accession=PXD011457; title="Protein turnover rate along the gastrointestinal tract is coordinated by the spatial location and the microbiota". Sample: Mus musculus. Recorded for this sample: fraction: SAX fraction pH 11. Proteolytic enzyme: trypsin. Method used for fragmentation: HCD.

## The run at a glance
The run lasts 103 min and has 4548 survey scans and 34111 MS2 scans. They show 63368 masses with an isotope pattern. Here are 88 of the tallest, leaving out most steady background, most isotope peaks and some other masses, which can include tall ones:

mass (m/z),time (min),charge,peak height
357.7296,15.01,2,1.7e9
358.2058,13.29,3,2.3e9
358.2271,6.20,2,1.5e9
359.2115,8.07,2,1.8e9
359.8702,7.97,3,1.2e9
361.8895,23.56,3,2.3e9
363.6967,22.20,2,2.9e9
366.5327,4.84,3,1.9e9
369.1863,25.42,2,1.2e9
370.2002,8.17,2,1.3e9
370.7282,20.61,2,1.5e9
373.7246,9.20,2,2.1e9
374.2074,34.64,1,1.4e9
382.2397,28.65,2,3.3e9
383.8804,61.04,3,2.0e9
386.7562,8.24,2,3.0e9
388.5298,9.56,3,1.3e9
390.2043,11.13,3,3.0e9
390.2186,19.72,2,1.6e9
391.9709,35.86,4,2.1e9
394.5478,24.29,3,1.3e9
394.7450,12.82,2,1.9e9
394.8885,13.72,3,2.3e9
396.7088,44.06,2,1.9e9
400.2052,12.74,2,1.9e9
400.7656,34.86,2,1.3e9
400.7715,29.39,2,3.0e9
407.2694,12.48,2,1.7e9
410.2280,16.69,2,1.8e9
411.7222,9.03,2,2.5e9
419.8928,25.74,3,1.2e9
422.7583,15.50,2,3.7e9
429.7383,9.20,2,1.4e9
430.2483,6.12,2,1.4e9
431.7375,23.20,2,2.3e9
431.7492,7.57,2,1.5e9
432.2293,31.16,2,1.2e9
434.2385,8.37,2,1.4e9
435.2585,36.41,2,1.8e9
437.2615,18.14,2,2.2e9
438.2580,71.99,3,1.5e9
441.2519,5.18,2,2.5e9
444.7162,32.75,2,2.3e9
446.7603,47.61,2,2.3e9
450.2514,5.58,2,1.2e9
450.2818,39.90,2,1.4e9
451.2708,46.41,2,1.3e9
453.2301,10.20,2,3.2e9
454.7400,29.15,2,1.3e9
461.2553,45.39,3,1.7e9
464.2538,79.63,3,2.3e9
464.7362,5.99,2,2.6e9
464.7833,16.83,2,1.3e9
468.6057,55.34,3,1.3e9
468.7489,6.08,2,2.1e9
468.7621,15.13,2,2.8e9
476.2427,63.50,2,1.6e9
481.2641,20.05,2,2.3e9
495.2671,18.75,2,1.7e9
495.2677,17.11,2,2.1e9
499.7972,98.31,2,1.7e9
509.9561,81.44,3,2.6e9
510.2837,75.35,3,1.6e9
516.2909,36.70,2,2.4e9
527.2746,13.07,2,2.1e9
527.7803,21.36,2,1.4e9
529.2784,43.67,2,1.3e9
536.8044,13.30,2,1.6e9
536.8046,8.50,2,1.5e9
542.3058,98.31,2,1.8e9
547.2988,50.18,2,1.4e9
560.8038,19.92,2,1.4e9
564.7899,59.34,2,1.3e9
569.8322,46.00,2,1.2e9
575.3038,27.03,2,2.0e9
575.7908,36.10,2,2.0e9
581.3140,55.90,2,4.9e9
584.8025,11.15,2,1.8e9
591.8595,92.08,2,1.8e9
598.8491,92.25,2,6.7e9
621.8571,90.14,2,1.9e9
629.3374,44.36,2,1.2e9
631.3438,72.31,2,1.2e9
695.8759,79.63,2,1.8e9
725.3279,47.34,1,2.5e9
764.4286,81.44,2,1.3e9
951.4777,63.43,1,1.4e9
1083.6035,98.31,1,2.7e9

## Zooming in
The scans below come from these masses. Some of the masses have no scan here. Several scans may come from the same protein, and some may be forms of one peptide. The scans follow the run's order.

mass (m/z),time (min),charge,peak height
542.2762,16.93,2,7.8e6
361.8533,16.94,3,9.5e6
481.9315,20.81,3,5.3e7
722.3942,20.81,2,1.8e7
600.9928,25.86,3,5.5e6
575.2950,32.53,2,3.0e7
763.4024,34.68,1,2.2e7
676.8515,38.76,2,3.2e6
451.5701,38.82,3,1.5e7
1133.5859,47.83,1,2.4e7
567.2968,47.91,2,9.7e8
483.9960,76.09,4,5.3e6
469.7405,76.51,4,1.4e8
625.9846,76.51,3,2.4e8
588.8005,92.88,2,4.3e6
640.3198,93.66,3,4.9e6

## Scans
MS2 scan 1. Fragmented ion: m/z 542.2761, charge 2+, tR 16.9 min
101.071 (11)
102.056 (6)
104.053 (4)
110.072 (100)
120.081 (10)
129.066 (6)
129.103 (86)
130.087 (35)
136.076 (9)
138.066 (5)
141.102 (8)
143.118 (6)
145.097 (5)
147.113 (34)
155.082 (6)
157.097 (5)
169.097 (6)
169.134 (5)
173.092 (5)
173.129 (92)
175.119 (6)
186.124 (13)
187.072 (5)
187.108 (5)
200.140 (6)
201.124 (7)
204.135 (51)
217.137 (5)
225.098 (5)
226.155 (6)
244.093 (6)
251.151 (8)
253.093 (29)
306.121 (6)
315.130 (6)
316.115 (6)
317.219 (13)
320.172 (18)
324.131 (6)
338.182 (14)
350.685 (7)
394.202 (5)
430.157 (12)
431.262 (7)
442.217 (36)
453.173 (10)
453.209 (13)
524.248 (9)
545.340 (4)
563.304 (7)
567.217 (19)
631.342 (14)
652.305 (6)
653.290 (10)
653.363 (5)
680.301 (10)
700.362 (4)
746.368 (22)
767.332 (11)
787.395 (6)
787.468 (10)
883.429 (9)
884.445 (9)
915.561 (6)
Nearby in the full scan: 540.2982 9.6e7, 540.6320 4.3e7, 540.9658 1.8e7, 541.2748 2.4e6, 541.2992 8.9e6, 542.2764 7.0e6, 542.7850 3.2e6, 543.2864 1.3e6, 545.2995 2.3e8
Annotated peaks: y1 +K (147.113), y2 +G (204.135), y3 +I (317.219), y4 +N (431.262), y6 +AE (631.342), y7 +D (746.368), y8 +H (883.429), y8^2 (442.217), b2 +SL (201.124), b3 +H (338.182), b4 +D (453.209), b5 +A (524.248), b6 +E (653.290), b7 +N (767.332), y1-18 (129.103), y1-17 (130.087), y2-18 (186.124), y2-17 (187.108), b3-18 (320.172), a2 (173.129), internal-DA (187.072), internal-HD-28 (225.098), internal-EN (244.093), internal-LH (251.151), internal-HD (253.093), internal-AEN (315.130), internal-DAE (316.115), internal-HDA (324.131), internal-DAEN (430.157), internal-HDAE (453.173), immonium E (102.056), immonium H (110.072)
What it could be:
1. SLHDAENIGK (confidence 99%)

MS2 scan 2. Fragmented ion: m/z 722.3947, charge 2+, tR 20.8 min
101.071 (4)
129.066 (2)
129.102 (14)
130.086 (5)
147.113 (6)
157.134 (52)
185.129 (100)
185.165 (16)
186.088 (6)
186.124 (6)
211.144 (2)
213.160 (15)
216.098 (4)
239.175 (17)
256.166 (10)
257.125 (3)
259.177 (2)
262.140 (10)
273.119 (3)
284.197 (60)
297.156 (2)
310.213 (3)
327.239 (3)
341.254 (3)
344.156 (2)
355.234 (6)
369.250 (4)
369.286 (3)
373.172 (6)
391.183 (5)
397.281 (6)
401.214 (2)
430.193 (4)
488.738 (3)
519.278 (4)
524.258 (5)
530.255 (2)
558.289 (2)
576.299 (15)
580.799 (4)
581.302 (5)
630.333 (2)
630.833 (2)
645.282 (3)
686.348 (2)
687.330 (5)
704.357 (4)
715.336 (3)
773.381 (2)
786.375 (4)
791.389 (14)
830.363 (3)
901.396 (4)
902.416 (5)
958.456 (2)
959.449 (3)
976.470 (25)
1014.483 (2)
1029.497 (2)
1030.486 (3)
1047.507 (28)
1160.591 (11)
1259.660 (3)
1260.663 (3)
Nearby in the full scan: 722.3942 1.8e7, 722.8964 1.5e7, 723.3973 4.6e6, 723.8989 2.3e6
Annotated peaks: y1 +K (147.113), y2 +D (262.140), y3 +E (391.183), y4 +K (519.278), y5 +G (576.299), y6 +Q (704.357), y7 +S (791.389), y9 +GQ (976.470), y9^2 (488.738), y10 +A (1047.507), y10^2 (524.258), y11 +L (1160.591), y11^2 (580.799), y12 +V (1259.660), y12^2 (630.333), b2 +AL (185.129), b3 +V (284.197), b4 +L (397.281), y1-18 (129.102), y1-17 (130.086), y3-18 (373.172), y5-18 (558.289), y6-18 (686.348), y6-17 (687.330), y7-18 (773.381), y8-17 (902.416), y9-18 (958.456), y9-17 (959.449), y10-18 (1029.497), y10-17 (1030.486), a2 (157.134), a4 (369.286), internal-AG (129.066), internal-LV-28 (185.165), internal-GQ (186.088), internal-GK (186.124), internal-LV (213.160), internal-QS (216.098), internal-AGQ (257.125), internal-GQS (273.119), internal-QSQ (344.156), internal-SQGK (401.214), internal-GKED (430.193), immonium Q (101.071), y11^2 M+1 (581.302), y12^2 M+1 (630.833), y12 M+1 (1260.663)
What it could be:
1. ALVLAGQSQGKEDK (confidence 99%)

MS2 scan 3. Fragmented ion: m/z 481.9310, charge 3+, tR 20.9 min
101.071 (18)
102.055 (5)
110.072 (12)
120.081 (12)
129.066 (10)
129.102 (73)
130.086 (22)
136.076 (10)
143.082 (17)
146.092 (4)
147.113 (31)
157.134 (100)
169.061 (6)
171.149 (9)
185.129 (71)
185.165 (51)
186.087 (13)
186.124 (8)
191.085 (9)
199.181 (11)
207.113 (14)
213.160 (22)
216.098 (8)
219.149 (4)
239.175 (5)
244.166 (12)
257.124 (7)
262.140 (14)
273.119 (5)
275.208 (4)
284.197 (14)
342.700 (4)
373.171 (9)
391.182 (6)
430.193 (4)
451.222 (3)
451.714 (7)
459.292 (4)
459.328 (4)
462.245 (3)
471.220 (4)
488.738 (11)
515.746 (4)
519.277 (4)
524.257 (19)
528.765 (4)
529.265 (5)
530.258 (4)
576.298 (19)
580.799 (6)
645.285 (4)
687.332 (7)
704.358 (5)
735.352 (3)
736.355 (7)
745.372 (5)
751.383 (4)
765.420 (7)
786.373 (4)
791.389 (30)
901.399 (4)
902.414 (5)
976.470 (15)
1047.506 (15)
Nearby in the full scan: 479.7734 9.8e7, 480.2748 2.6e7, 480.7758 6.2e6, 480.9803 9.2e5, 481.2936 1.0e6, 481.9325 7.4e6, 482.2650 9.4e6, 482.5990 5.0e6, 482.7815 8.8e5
The same neutral mass as scan 2, in a different charge state and at about the same time. The peaks in common include scan 2's y5, y6, y7, y9, y9^2, y10, y10^2 and y11^2.
Annotated peaks: y1 +K (147.113), y2 +D (262.140), y3 +E (391.182), y4 +K (519.277), y5 +G (576.298), y6 +Q (704.358), y7 +S (791.389), y9 +GQ (976.470), y9^2 (488.738), y10 +A (1047.506), y10^2 (524.257), y11^2 +L (580.799), b2 +AL (185.129), b3 +V (284.197), y1-18 (129.102), y1-17 (130.086), y3-18 (373.171), y6-17 (687.332), y8-17 (902.414), y8-18^2 (451.222), y8-17^2 (451.714), y10-17^2 (515.746), a2 (157.134), internal-AG (129.066), internal-LV-28 (185.165), internal-GQ (186.087), internal-GK (186.124), internal-LV (213.160), internal-QS (216.098), internal-AGQ (257.124), internal-GQS (273.119), internal-GKED (430.193), immonium Q (101.071), immonium E (102.055)
What it could be:
1. ALVLAGQSQGKEDK (confidence 99%)

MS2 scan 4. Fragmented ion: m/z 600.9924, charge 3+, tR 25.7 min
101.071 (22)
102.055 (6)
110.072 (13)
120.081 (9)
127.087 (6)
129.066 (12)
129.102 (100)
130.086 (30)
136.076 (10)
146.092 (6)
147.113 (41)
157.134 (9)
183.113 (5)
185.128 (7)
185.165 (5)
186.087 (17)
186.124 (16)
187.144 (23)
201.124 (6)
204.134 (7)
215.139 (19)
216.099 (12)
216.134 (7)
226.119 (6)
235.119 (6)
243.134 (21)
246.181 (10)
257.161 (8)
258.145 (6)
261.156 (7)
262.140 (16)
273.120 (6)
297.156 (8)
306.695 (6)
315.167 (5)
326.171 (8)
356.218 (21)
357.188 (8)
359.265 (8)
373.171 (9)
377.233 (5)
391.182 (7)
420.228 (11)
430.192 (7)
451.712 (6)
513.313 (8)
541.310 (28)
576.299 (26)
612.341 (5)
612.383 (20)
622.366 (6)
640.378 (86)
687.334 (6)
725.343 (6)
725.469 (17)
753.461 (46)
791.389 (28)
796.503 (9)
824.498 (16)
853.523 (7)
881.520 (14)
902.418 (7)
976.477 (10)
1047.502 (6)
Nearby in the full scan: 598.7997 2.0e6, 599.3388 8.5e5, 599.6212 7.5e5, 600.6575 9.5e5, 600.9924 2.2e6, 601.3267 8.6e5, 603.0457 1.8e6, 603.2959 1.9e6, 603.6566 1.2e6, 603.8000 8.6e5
Annotated peaks: y1 +K (147.113), y2 +D (262.140), y3 +E (391.182), y5 +GK (576.299), y7 +SQ (791.389), y9 +GQ (976.477), y10 +A (1047.502), b3 +EAR (357.188), b5 +AL (541.310), b6 +V (640.378), b7 +L (753.461), b7^2 (377.233), b8 +A (824.498), b9 +G (881.520), y1-18 (129.102), y1-17 (130.086), y3-18 (373.171), y6-17 (687.334), y8-17 (902.418), y8-17^2 (451.712), b6-18 (622.366), a1 (102.055), a5 (513.313), a6 (612.383), a7 (725.469), a8 (796.503), a9 (853.523), internal-AG (129.066), internal-AL-28 (157.134), internal-AL (185.128), internal-GQ (186.087), internal-GK (186.124), internal-QS (216.099), internal-KE (258.145), internal-GQS (273.120), internal-GKE-18 (297.156), internal-GKE (315.167), internal-GKED (430.192), immonium Q (101.071)
What it could be:
1. EARALVLAGQSQGKEDK via the M+1 peak (confidence 99%)

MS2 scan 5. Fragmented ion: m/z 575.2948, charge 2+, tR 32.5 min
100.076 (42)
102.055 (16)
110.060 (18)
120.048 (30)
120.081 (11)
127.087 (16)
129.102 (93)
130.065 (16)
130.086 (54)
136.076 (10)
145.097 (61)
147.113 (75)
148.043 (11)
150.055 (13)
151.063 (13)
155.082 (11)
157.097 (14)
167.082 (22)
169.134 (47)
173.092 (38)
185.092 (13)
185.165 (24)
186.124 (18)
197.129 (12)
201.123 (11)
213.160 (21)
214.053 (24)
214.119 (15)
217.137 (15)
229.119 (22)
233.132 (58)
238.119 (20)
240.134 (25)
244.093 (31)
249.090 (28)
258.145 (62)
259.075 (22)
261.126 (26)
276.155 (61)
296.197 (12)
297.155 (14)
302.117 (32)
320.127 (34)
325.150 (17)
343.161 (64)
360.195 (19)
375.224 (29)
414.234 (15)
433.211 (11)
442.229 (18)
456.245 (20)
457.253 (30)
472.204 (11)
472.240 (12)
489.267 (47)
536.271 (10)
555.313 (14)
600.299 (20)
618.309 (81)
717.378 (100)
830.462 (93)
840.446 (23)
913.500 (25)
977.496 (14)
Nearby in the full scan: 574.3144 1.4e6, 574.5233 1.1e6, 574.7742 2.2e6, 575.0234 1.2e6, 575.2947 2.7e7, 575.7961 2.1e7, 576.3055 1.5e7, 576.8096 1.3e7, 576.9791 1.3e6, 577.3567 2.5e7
Annotated peaks: y1 +K (147.113), y2 +E (276.155), y3 +V (375.224), y4 +N (489.267), y5 +E (618.309), y6 +V (717.378), y7 +L (830.462), y8 +M[+15.9949] (977.496), b2 +AT (173.092), b3 +M[+15.9949] (320.127), b4 +L (433.211), y1-18 (129.102), y1-17 (130.086), y2-18 (258.145), y4-17 (472.240), y5-18 (600.299), y8-64 (913.500), b2-18 (155.082), b3-18 (302.117), a2 (145.097), internal-LV-28 (185.165), internal-NV-28 (186.124), internal-VE-28 (201.123), internal-LV (213.160), internal-NV (214.119), internal-VE (229.119), internal-M[+15.9949]L-28 (233.132), internal-EN (244.093), internal-TM[+15.9949] (249.090), internal-M[+15.9949]L (261.126), internal-VEN-18 (325.150), internal-VEN (343.161), internal-M[+15.9949]LV (360.195), internal-VENV (442.229), internal-LVEN (456.245), internal-ENVE (472.204), immonium E (102.055)
What it could be:
1. ATM[+15.9949]LVENVEK (confidence 99%)

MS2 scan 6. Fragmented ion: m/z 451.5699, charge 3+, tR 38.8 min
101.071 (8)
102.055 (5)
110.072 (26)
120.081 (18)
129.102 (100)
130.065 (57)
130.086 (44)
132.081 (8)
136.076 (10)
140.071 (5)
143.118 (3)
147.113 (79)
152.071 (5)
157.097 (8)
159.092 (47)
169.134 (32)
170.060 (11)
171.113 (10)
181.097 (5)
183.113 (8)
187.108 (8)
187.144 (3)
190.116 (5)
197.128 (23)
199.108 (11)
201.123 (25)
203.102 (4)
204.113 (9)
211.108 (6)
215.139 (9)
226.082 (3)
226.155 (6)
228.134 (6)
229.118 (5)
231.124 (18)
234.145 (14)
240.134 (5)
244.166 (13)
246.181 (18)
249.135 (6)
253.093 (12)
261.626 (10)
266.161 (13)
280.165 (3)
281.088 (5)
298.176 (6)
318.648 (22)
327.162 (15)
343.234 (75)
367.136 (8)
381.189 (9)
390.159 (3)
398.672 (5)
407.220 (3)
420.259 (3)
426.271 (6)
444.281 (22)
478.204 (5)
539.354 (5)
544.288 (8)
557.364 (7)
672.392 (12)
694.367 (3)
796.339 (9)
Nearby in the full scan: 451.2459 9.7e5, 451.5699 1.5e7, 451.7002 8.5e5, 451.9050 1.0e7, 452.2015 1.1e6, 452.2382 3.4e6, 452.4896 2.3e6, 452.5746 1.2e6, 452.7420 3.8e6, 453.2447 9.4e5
Annotated peaks: y1 +K (147.113), y2 +V (246.181), y3 +P (343.234), y4 +T (444.281), y5 +L (557.364), y6 +D (672.392), b2 +KH (266.161), b3 +D (381.189), b6 +NWD (796.339), b6^2 (398.672), y1-18 (129.102), y1-17 (130.086), y4-18 (426.271), y5-18 (539.354), b2-17 (249.135), b4-17 (478.204), b6-17^2 (390.159), internal-PV-28 (169.134), internal-TP-28 (171.113), internal-TP-18 (181.097), internal-LT-28 (187.144), internal-PV (197.128), internal-TP (199.108), internal-DL-28 (201.123), internal-LT (215.139), internal-DL (229.118), internal-HD (253.093), internal-TPV-18 (280.165), internal-TPV (298.176), internal-HDN (367.136), immonium H (110.072), immonium W (159.092)
What it could be:
1. KHDNWDLTPVK (confidence 99%)

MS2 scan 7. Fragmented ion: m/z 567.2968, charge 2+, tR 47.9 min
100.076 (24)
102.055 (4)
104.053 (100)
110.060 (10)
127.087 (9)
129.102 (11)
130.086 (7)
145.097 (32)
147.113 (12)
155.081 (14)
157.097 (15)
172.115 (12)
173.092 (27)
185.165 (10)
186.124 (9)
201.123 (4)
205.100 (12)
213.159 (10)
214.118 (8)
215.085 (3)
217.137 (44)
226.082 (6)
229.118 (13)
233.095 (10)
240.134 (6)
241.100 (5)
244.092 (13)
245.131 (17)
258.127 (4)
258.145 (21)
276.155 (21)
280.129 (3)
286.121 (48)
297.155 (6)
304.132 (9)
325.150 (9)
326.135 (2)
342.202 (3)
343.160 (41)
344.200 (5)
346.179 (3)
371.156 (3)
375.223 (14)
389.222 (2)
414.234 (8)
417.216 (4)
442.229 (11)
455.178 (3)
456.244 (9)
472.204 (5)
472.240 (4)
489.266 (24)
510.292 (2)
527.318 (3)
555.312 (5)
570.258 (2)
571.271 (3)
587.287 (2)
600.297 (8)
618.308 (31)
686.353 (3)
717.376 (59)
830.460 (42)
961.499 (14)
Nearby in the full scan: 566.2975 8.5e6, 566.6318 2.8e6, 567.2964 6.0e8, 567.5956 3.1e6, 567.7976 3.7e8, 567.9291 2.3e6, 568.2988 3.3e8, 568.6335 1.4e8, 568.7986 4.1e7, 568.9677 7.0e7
Relative to scan 5, the neutral mass is about 16.00 Da lighter. Shared peaks include that scan's b2, y1, y2, y3, y4, y5, y6 and y7. Shifted by that mass: scan 5's b3 to 304.132, b4 to 417.216, y8 to 961.499.
Annotated peaks: y1 +K (147.113), y2 +E (276.155), y3 +V (375.223), y4 +N (489.266), y5 +E (618.308), y6 +V (717.376), y7 +L (830.460), y8 +M (961.499), b2 +AT (173.092), b3 +M (304.132), b4 +L (417.216), y1-18 (129.102), y1-17 (130.086), y2-18 (258.145), y4-17 (472.240), y5-18 (600.297), b2-18 (155.081), b3-18 (286.121), a2 (145.097), a4 (389.222), internal-LV-28 (185.165), internal-NV-28 (186.124), internal-VE-28 (201.123), internal-TM-28 (205.100), internal-LV (213.159), internal-NV (214.118), internal-TM-18 (215.085), internal-ML-28 (217.137), internal-EN-18 (226.082), internal-VE (229.118), internal-TM (233.095), internal-EN (244.092), internal-ML (245.131), internal-VEN-18 (325.150), internal-LVE (342.202), internal-VEN (343.160), internal-MLV (344.200), internal-TML (346.179), internal-VENV (442.229), internal-LVEN (456.244), internal-ENVE (472.204), immonium E (102.055), immonium M (104.053)
What it could be:
1. ATMLVENVEK (confidence 99%)

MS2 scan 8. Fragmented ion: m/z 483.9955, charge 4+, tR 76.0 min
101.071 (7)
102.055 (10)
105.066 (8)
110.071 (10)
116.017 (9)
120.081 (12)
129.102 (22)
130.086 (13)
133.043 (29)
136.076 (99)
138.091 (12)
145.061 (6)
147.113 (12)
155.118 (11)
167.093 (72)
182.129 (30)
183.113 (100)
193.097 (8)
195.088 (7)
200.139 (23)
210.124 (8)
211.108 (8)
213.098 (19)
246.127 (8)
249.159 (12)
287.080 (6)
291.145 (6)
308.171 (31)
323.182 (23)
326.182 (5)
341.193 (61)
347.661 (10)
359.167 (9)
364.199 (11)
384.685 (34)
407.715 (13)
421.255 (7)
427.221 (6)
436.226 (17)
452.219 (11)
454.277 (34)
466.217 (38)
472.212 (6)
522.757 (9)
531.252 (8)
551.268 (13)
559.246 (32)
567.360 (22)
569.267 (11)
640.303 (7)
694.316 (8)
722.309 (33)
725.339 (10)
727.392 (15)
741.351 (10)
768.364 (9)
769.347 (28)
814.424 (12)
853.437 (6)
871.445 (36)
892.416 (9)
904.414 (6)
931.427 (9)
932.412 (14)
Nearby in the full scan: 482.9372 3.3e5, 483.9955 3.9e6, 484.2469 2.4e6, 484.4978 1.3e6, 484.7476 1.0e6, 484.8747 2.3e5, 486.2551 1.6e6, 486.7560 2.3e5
Annotated peaks: y1 +K (147.113), y2 +H[+57.0215] (341.193), y3 +L (454.277), y4 +L (567.360), y5 +C[+57.0215] (727.392), y5^2 (364.199), y6 +S (814.424), y6^2 (407.715), y7 +G (871.445), y7^2 (436.226), y1-18 (129.102), y1-17 (130.086), y2-18 (323.182), y7-18^2 (427.221), b2-18 (210.124), b2-17 (211.108), b5-17 (569.267), b6-17 (640.303), b7-18 (768.364), b7-17 (769.347), b7-18^2 (384.685), b8-18 (931.427), b8-17 (932.412), b8-18^2 (466.217), b9-18^2 (522.757), b10-18^2 (551.268), a1 (101.071), a2 (200.139), internal-GS (145.061), internal-LH[+57.0215] (308.171), internal-SDR (359.167), internal-LLH[+57.0215] (421.255), internal-DRAE (472.212), immonium E (102.055), immonium H (110.071), immonium C(cam) (133.043), immonium Y (136.076)
What it could be:
1. QVSDRAEYLGSC[+57.0215]LLH[+57.0215]K (confidence 90%)

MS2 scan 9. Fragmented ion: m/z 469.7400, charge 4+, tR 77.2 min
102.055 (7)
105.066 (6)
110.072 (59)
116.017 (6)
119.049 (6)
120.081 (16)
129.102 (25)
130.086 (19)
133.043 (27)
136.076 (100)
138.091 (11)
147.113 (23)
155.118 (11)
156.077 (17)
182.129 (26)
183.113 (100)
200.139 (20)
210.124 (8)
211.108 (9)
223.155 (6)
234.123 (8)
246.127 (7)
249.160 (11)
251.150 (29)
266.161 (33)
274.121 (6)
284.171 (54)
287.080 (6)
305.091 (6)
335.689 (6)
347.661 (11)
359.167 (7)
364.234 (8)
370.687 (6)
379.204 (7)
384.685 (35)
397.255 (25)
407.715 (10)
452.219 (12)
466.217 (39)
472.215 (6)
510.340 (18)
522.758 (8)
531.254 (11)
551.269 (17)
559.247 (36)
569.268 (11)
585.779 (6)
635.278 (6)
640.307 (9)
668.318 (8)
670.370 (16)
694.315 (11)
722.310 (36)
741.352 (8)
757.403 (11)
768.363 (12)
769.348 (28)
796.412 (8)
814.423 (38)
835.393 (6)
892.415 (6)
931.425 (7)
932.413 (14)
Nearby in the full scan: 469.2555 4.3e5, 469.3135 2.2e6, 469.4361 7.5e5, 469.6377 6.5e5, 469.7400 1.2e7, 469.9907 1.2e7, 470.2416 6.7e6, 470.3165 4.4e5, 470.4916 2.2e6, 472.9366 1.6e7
Relative to scan 8, this peptide measures about 57.02 Da lighter. Shared peaks include scan 8's y1. Moved by the same mass, divided by the ion's charge: that scan's y2 to 284.171, y3 to 397.255, y4 to 510.340, y5 to 670.370, y5^2 to 335.689.
Annotated peaks: y1 +K (147.113), y2 +H (284.171), y3 +L (397.255), y4 +L (510.340), y5 +C[+57.0215] (670.370), y5^2 (335.689), y6 +S (757.403), y6^2 (379.204), y7 +G (814.423), y7^2 (407.715), y1-18 (129.102), y1-17 (130.086), y2-18 (266.161), y7-18 (796.412), b2-18 (210.124), b2-17 (211.108), b5-17 (569.268), b6-17 (640.307), b7-18 (768.363), b7-17 (769.348), b7-18^2 (384.685), b8-18 (931.425), b8-17 (932.413), b8-18^2 (466.217), b9-18^2 (522.758), b10-18^2 (551.269), a2 (200.139), internal-LH-28 (223.155), internal-C[+57.0215]L-28 (246.127), internal-LH (251.150), internal-C[+57.0215]L (274.121), internal-GSC[+57.0215]-18 (287.080), internal-GSC[+57.0215] (305.091), internal-SDR (359.167), internal-LLH (364.234), internal-DRAE (472.215), immonium E (102.055), immonium H (110.072), immonium C(cam) (133.043), immonium Y (136.076)
What it could be:
1. QVSDRAEYLGSC[+57.0215]LLHK (confidence 90%)

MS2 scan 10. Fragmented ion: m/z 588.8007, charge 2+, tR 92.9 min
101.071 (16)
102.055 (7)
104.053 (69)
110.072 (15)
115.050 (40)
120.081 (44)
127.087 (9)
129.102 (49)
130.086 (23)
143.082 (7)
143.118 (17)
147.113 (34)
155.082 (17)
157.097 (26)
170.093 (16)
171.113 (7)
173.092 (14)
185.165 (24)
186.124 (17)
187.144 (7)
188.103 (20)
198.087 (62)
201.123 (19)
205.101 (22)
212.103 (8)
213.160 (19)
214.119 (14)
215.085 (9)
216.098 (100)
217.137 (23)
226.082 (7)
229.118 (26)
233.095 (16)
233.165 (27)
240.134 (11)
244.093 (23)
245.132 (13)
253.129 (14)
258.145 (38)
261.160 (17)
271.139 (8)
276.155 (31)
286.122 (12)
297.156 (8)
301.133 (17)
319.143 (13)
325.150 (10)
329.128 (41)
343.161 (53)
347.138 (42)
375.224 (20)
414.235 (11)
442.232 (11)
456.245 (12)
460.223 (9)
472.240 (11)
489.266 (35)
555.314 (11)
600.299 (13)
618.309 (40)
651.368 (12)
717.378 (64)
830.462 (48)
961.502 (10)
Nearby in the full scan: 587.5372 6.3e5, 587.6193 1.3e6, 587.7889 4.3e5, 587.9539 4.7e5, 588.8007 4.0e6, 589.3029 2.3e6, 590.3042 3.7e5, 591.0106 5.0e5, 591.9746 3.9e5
Relative to scan 7, the neutral mass is about 43.01 Da heavier. Recurring here: scan 7's y1, y2, y3, y4, y5, y6, y7 and y8. Moved by the same mass: scan 7's b2 to 216.098, b3 to 347.138, b4 to 460.223.
Annotated peaks: y1 +K (147.113), y2 +E (276.155), y3 +V (375.224), y4 +N (489.266), y5 +E (618.309), y6 +V (717.378), y7 +L (830.462), y8 +M (961.502), b1 +[+43.0058]-A (115.050), b2 +T (216.098), b3 +M (347.138), b4 +L (460.223), y1-18 (129.102), y1-17 (130.086), y2-18 (258.145), y4-17 (472.240), y5-18 (600.299), b2-18 (198.087), b3-18 (329.128), a2 (188.103), a3 (319.143), internal-LV-28 (185.165), internal-NV-28 (186.124), internal-VE-28 (201.123), internal-TM-28 (205.101), internal-LV (213.160), internal-NV (214.119), internal-TM-18 (215.085), internal-ML-28 (217.137), internal-EN-18 (226.082), internal-VE (229.118), internal-TM (233.095), internal-EN (244.093), internal-ML (245.132), internal-VEN-18 (325.150), internal-VEN (343.161), internal-VENV (442.232), internal-LVEN (456.245), immonium E (102.055), immonium M (104.053)
What it could be:
1. [+43.0058]-ATMLVENVEK (confidence 90%)

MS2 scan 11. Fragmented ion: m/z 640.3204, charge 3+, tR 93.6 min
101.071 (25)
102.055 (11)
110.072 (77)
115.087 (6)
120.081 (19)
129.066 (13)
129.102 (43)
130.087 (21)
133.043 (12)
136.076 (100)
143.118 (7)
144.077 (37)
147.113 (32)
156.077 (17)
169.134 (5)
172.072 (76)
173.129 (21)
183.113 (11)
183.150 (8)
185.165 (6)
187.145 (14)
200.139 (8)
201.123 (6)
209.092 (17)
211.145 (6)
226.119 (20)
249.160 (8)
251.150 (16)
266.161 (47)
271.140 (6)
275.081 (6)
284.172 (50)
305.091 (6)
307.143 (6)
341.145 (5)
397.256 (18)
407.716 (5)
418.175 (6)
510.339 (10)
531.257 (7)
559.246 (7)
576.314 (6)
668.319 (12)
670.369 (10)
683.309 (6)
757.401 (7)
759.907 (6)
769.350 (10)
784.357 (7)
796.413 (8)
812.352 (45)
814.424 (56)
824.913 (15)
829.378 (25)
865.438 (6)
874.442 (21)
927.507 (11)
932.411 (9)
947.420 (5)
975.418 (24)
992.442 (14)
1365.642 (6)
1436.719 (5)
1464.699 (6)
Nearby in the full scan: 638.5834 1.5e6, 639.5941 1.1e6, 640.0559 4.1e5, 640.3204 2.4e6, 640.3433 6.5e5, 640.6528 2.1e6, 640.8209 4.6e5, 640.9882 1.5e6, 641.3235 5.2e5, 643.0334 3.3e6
Against scan 9, this peptide measures about 43.01 Da heavier. Shared peaks include scan 9's y1, y2, y3, y4, y5, y6, y7 and y7^2.
Annotated peaks: y1 +K (147.113), y2 +H (284.172), y3 +L (397.256), y4 +L (510.339), y5 +C[+57.0215] (670.369), y6 +S (757.401), y7 +G (814.424), y7^2 (407.716), y8 +L (927.507), y14^2 (824.913), y15^2 +V (874.442), b1 +[+43.0058]-Q (172.072), b2 +V (271.140), b7 (829.378), b8 +Y (992.442), y1-18 (129.102), y1-17 (130.087), y2-18 (266.161), y7-18 (796.413), y15-18^2 (865.438), b3-17 (341.145), b6-17 (683.309), b7-17 (812.352), b8-17 (975.418), a1 (144.077), internal-LH (251.150), internal-GSC[+57.0215] (305.091), internal-LGSC[+57.0215] (418.175), immonium Q (101.071), immonium E (102.055), immonium H (110.072), immonium C(cam) (133.043), immonium Y (136.076)
What it could be:
1. [+43.0058]-QVSDRAEYLGSC[+57.0215]LLHK (confidence 85%)

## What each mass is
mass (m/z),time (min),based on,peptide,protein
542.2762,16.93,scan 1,SLHDAENIGK,Acsl5
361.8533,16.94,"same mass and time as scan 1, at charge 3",SLHDAENIGK,Acsl5
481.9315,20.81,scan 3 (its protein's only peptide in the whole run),ALVLAGQSQGKEDK,Gip (rests on one peptide)
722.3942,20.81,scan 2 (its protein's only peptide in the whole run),ALVLAGQSQGKEDK,Gip (rests on one peptide)
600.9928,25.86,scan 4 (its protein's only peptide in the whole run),EARALVLAGQSQGKEDK via the M+1 peak,Gip (rests on one peptide)
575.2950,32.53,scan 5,ATM[+15.9949]LVENVEK,Acsl5
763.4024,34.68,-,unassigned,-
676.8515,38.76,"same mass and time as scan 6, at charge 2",KHDNWDLTPVK,Pon3
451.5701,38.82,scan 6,KHDNWDLTPVK,Pon3
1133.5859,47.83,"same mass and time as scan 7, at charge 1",ATMLVENVEK,Acsl5
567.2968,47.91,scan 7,ATMLVENVEK,Acsl5
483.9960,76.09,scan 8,QVSDRAEYLGSC[+57.0215]LLH[+57.0215]K,Acsl5
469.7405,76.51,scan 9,QVSDRAEYLGSC[+57.0215]LLHK,Acsl5
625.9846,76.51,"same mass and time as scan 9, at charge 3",QVSDRAEYLGSC[+57.0215]LLHK,Acsl5
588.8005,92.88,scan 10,[+43.0058]-ATMLVENVEK,Acsl5
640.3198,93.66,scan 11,[+43.0058]-QVSDRAEYLGSC[+57.0215]LLHK,Acsl5

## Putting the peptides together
- Scans 1, 5, 7, 8, 9, 10 and 11: 3 peptides of Long-chain-fatty-acid--CoA ligase 5 (Acsl5, Q8JZR0). These scans cover residues 110-125, 191-200 and 232-241 of its 683 residues.
- Scans 2, 3 and 4: 2 peptides of Gastric inhibitory polypeptide (Gip, P48756). These scans cover residues 87-103 of its 144 residues.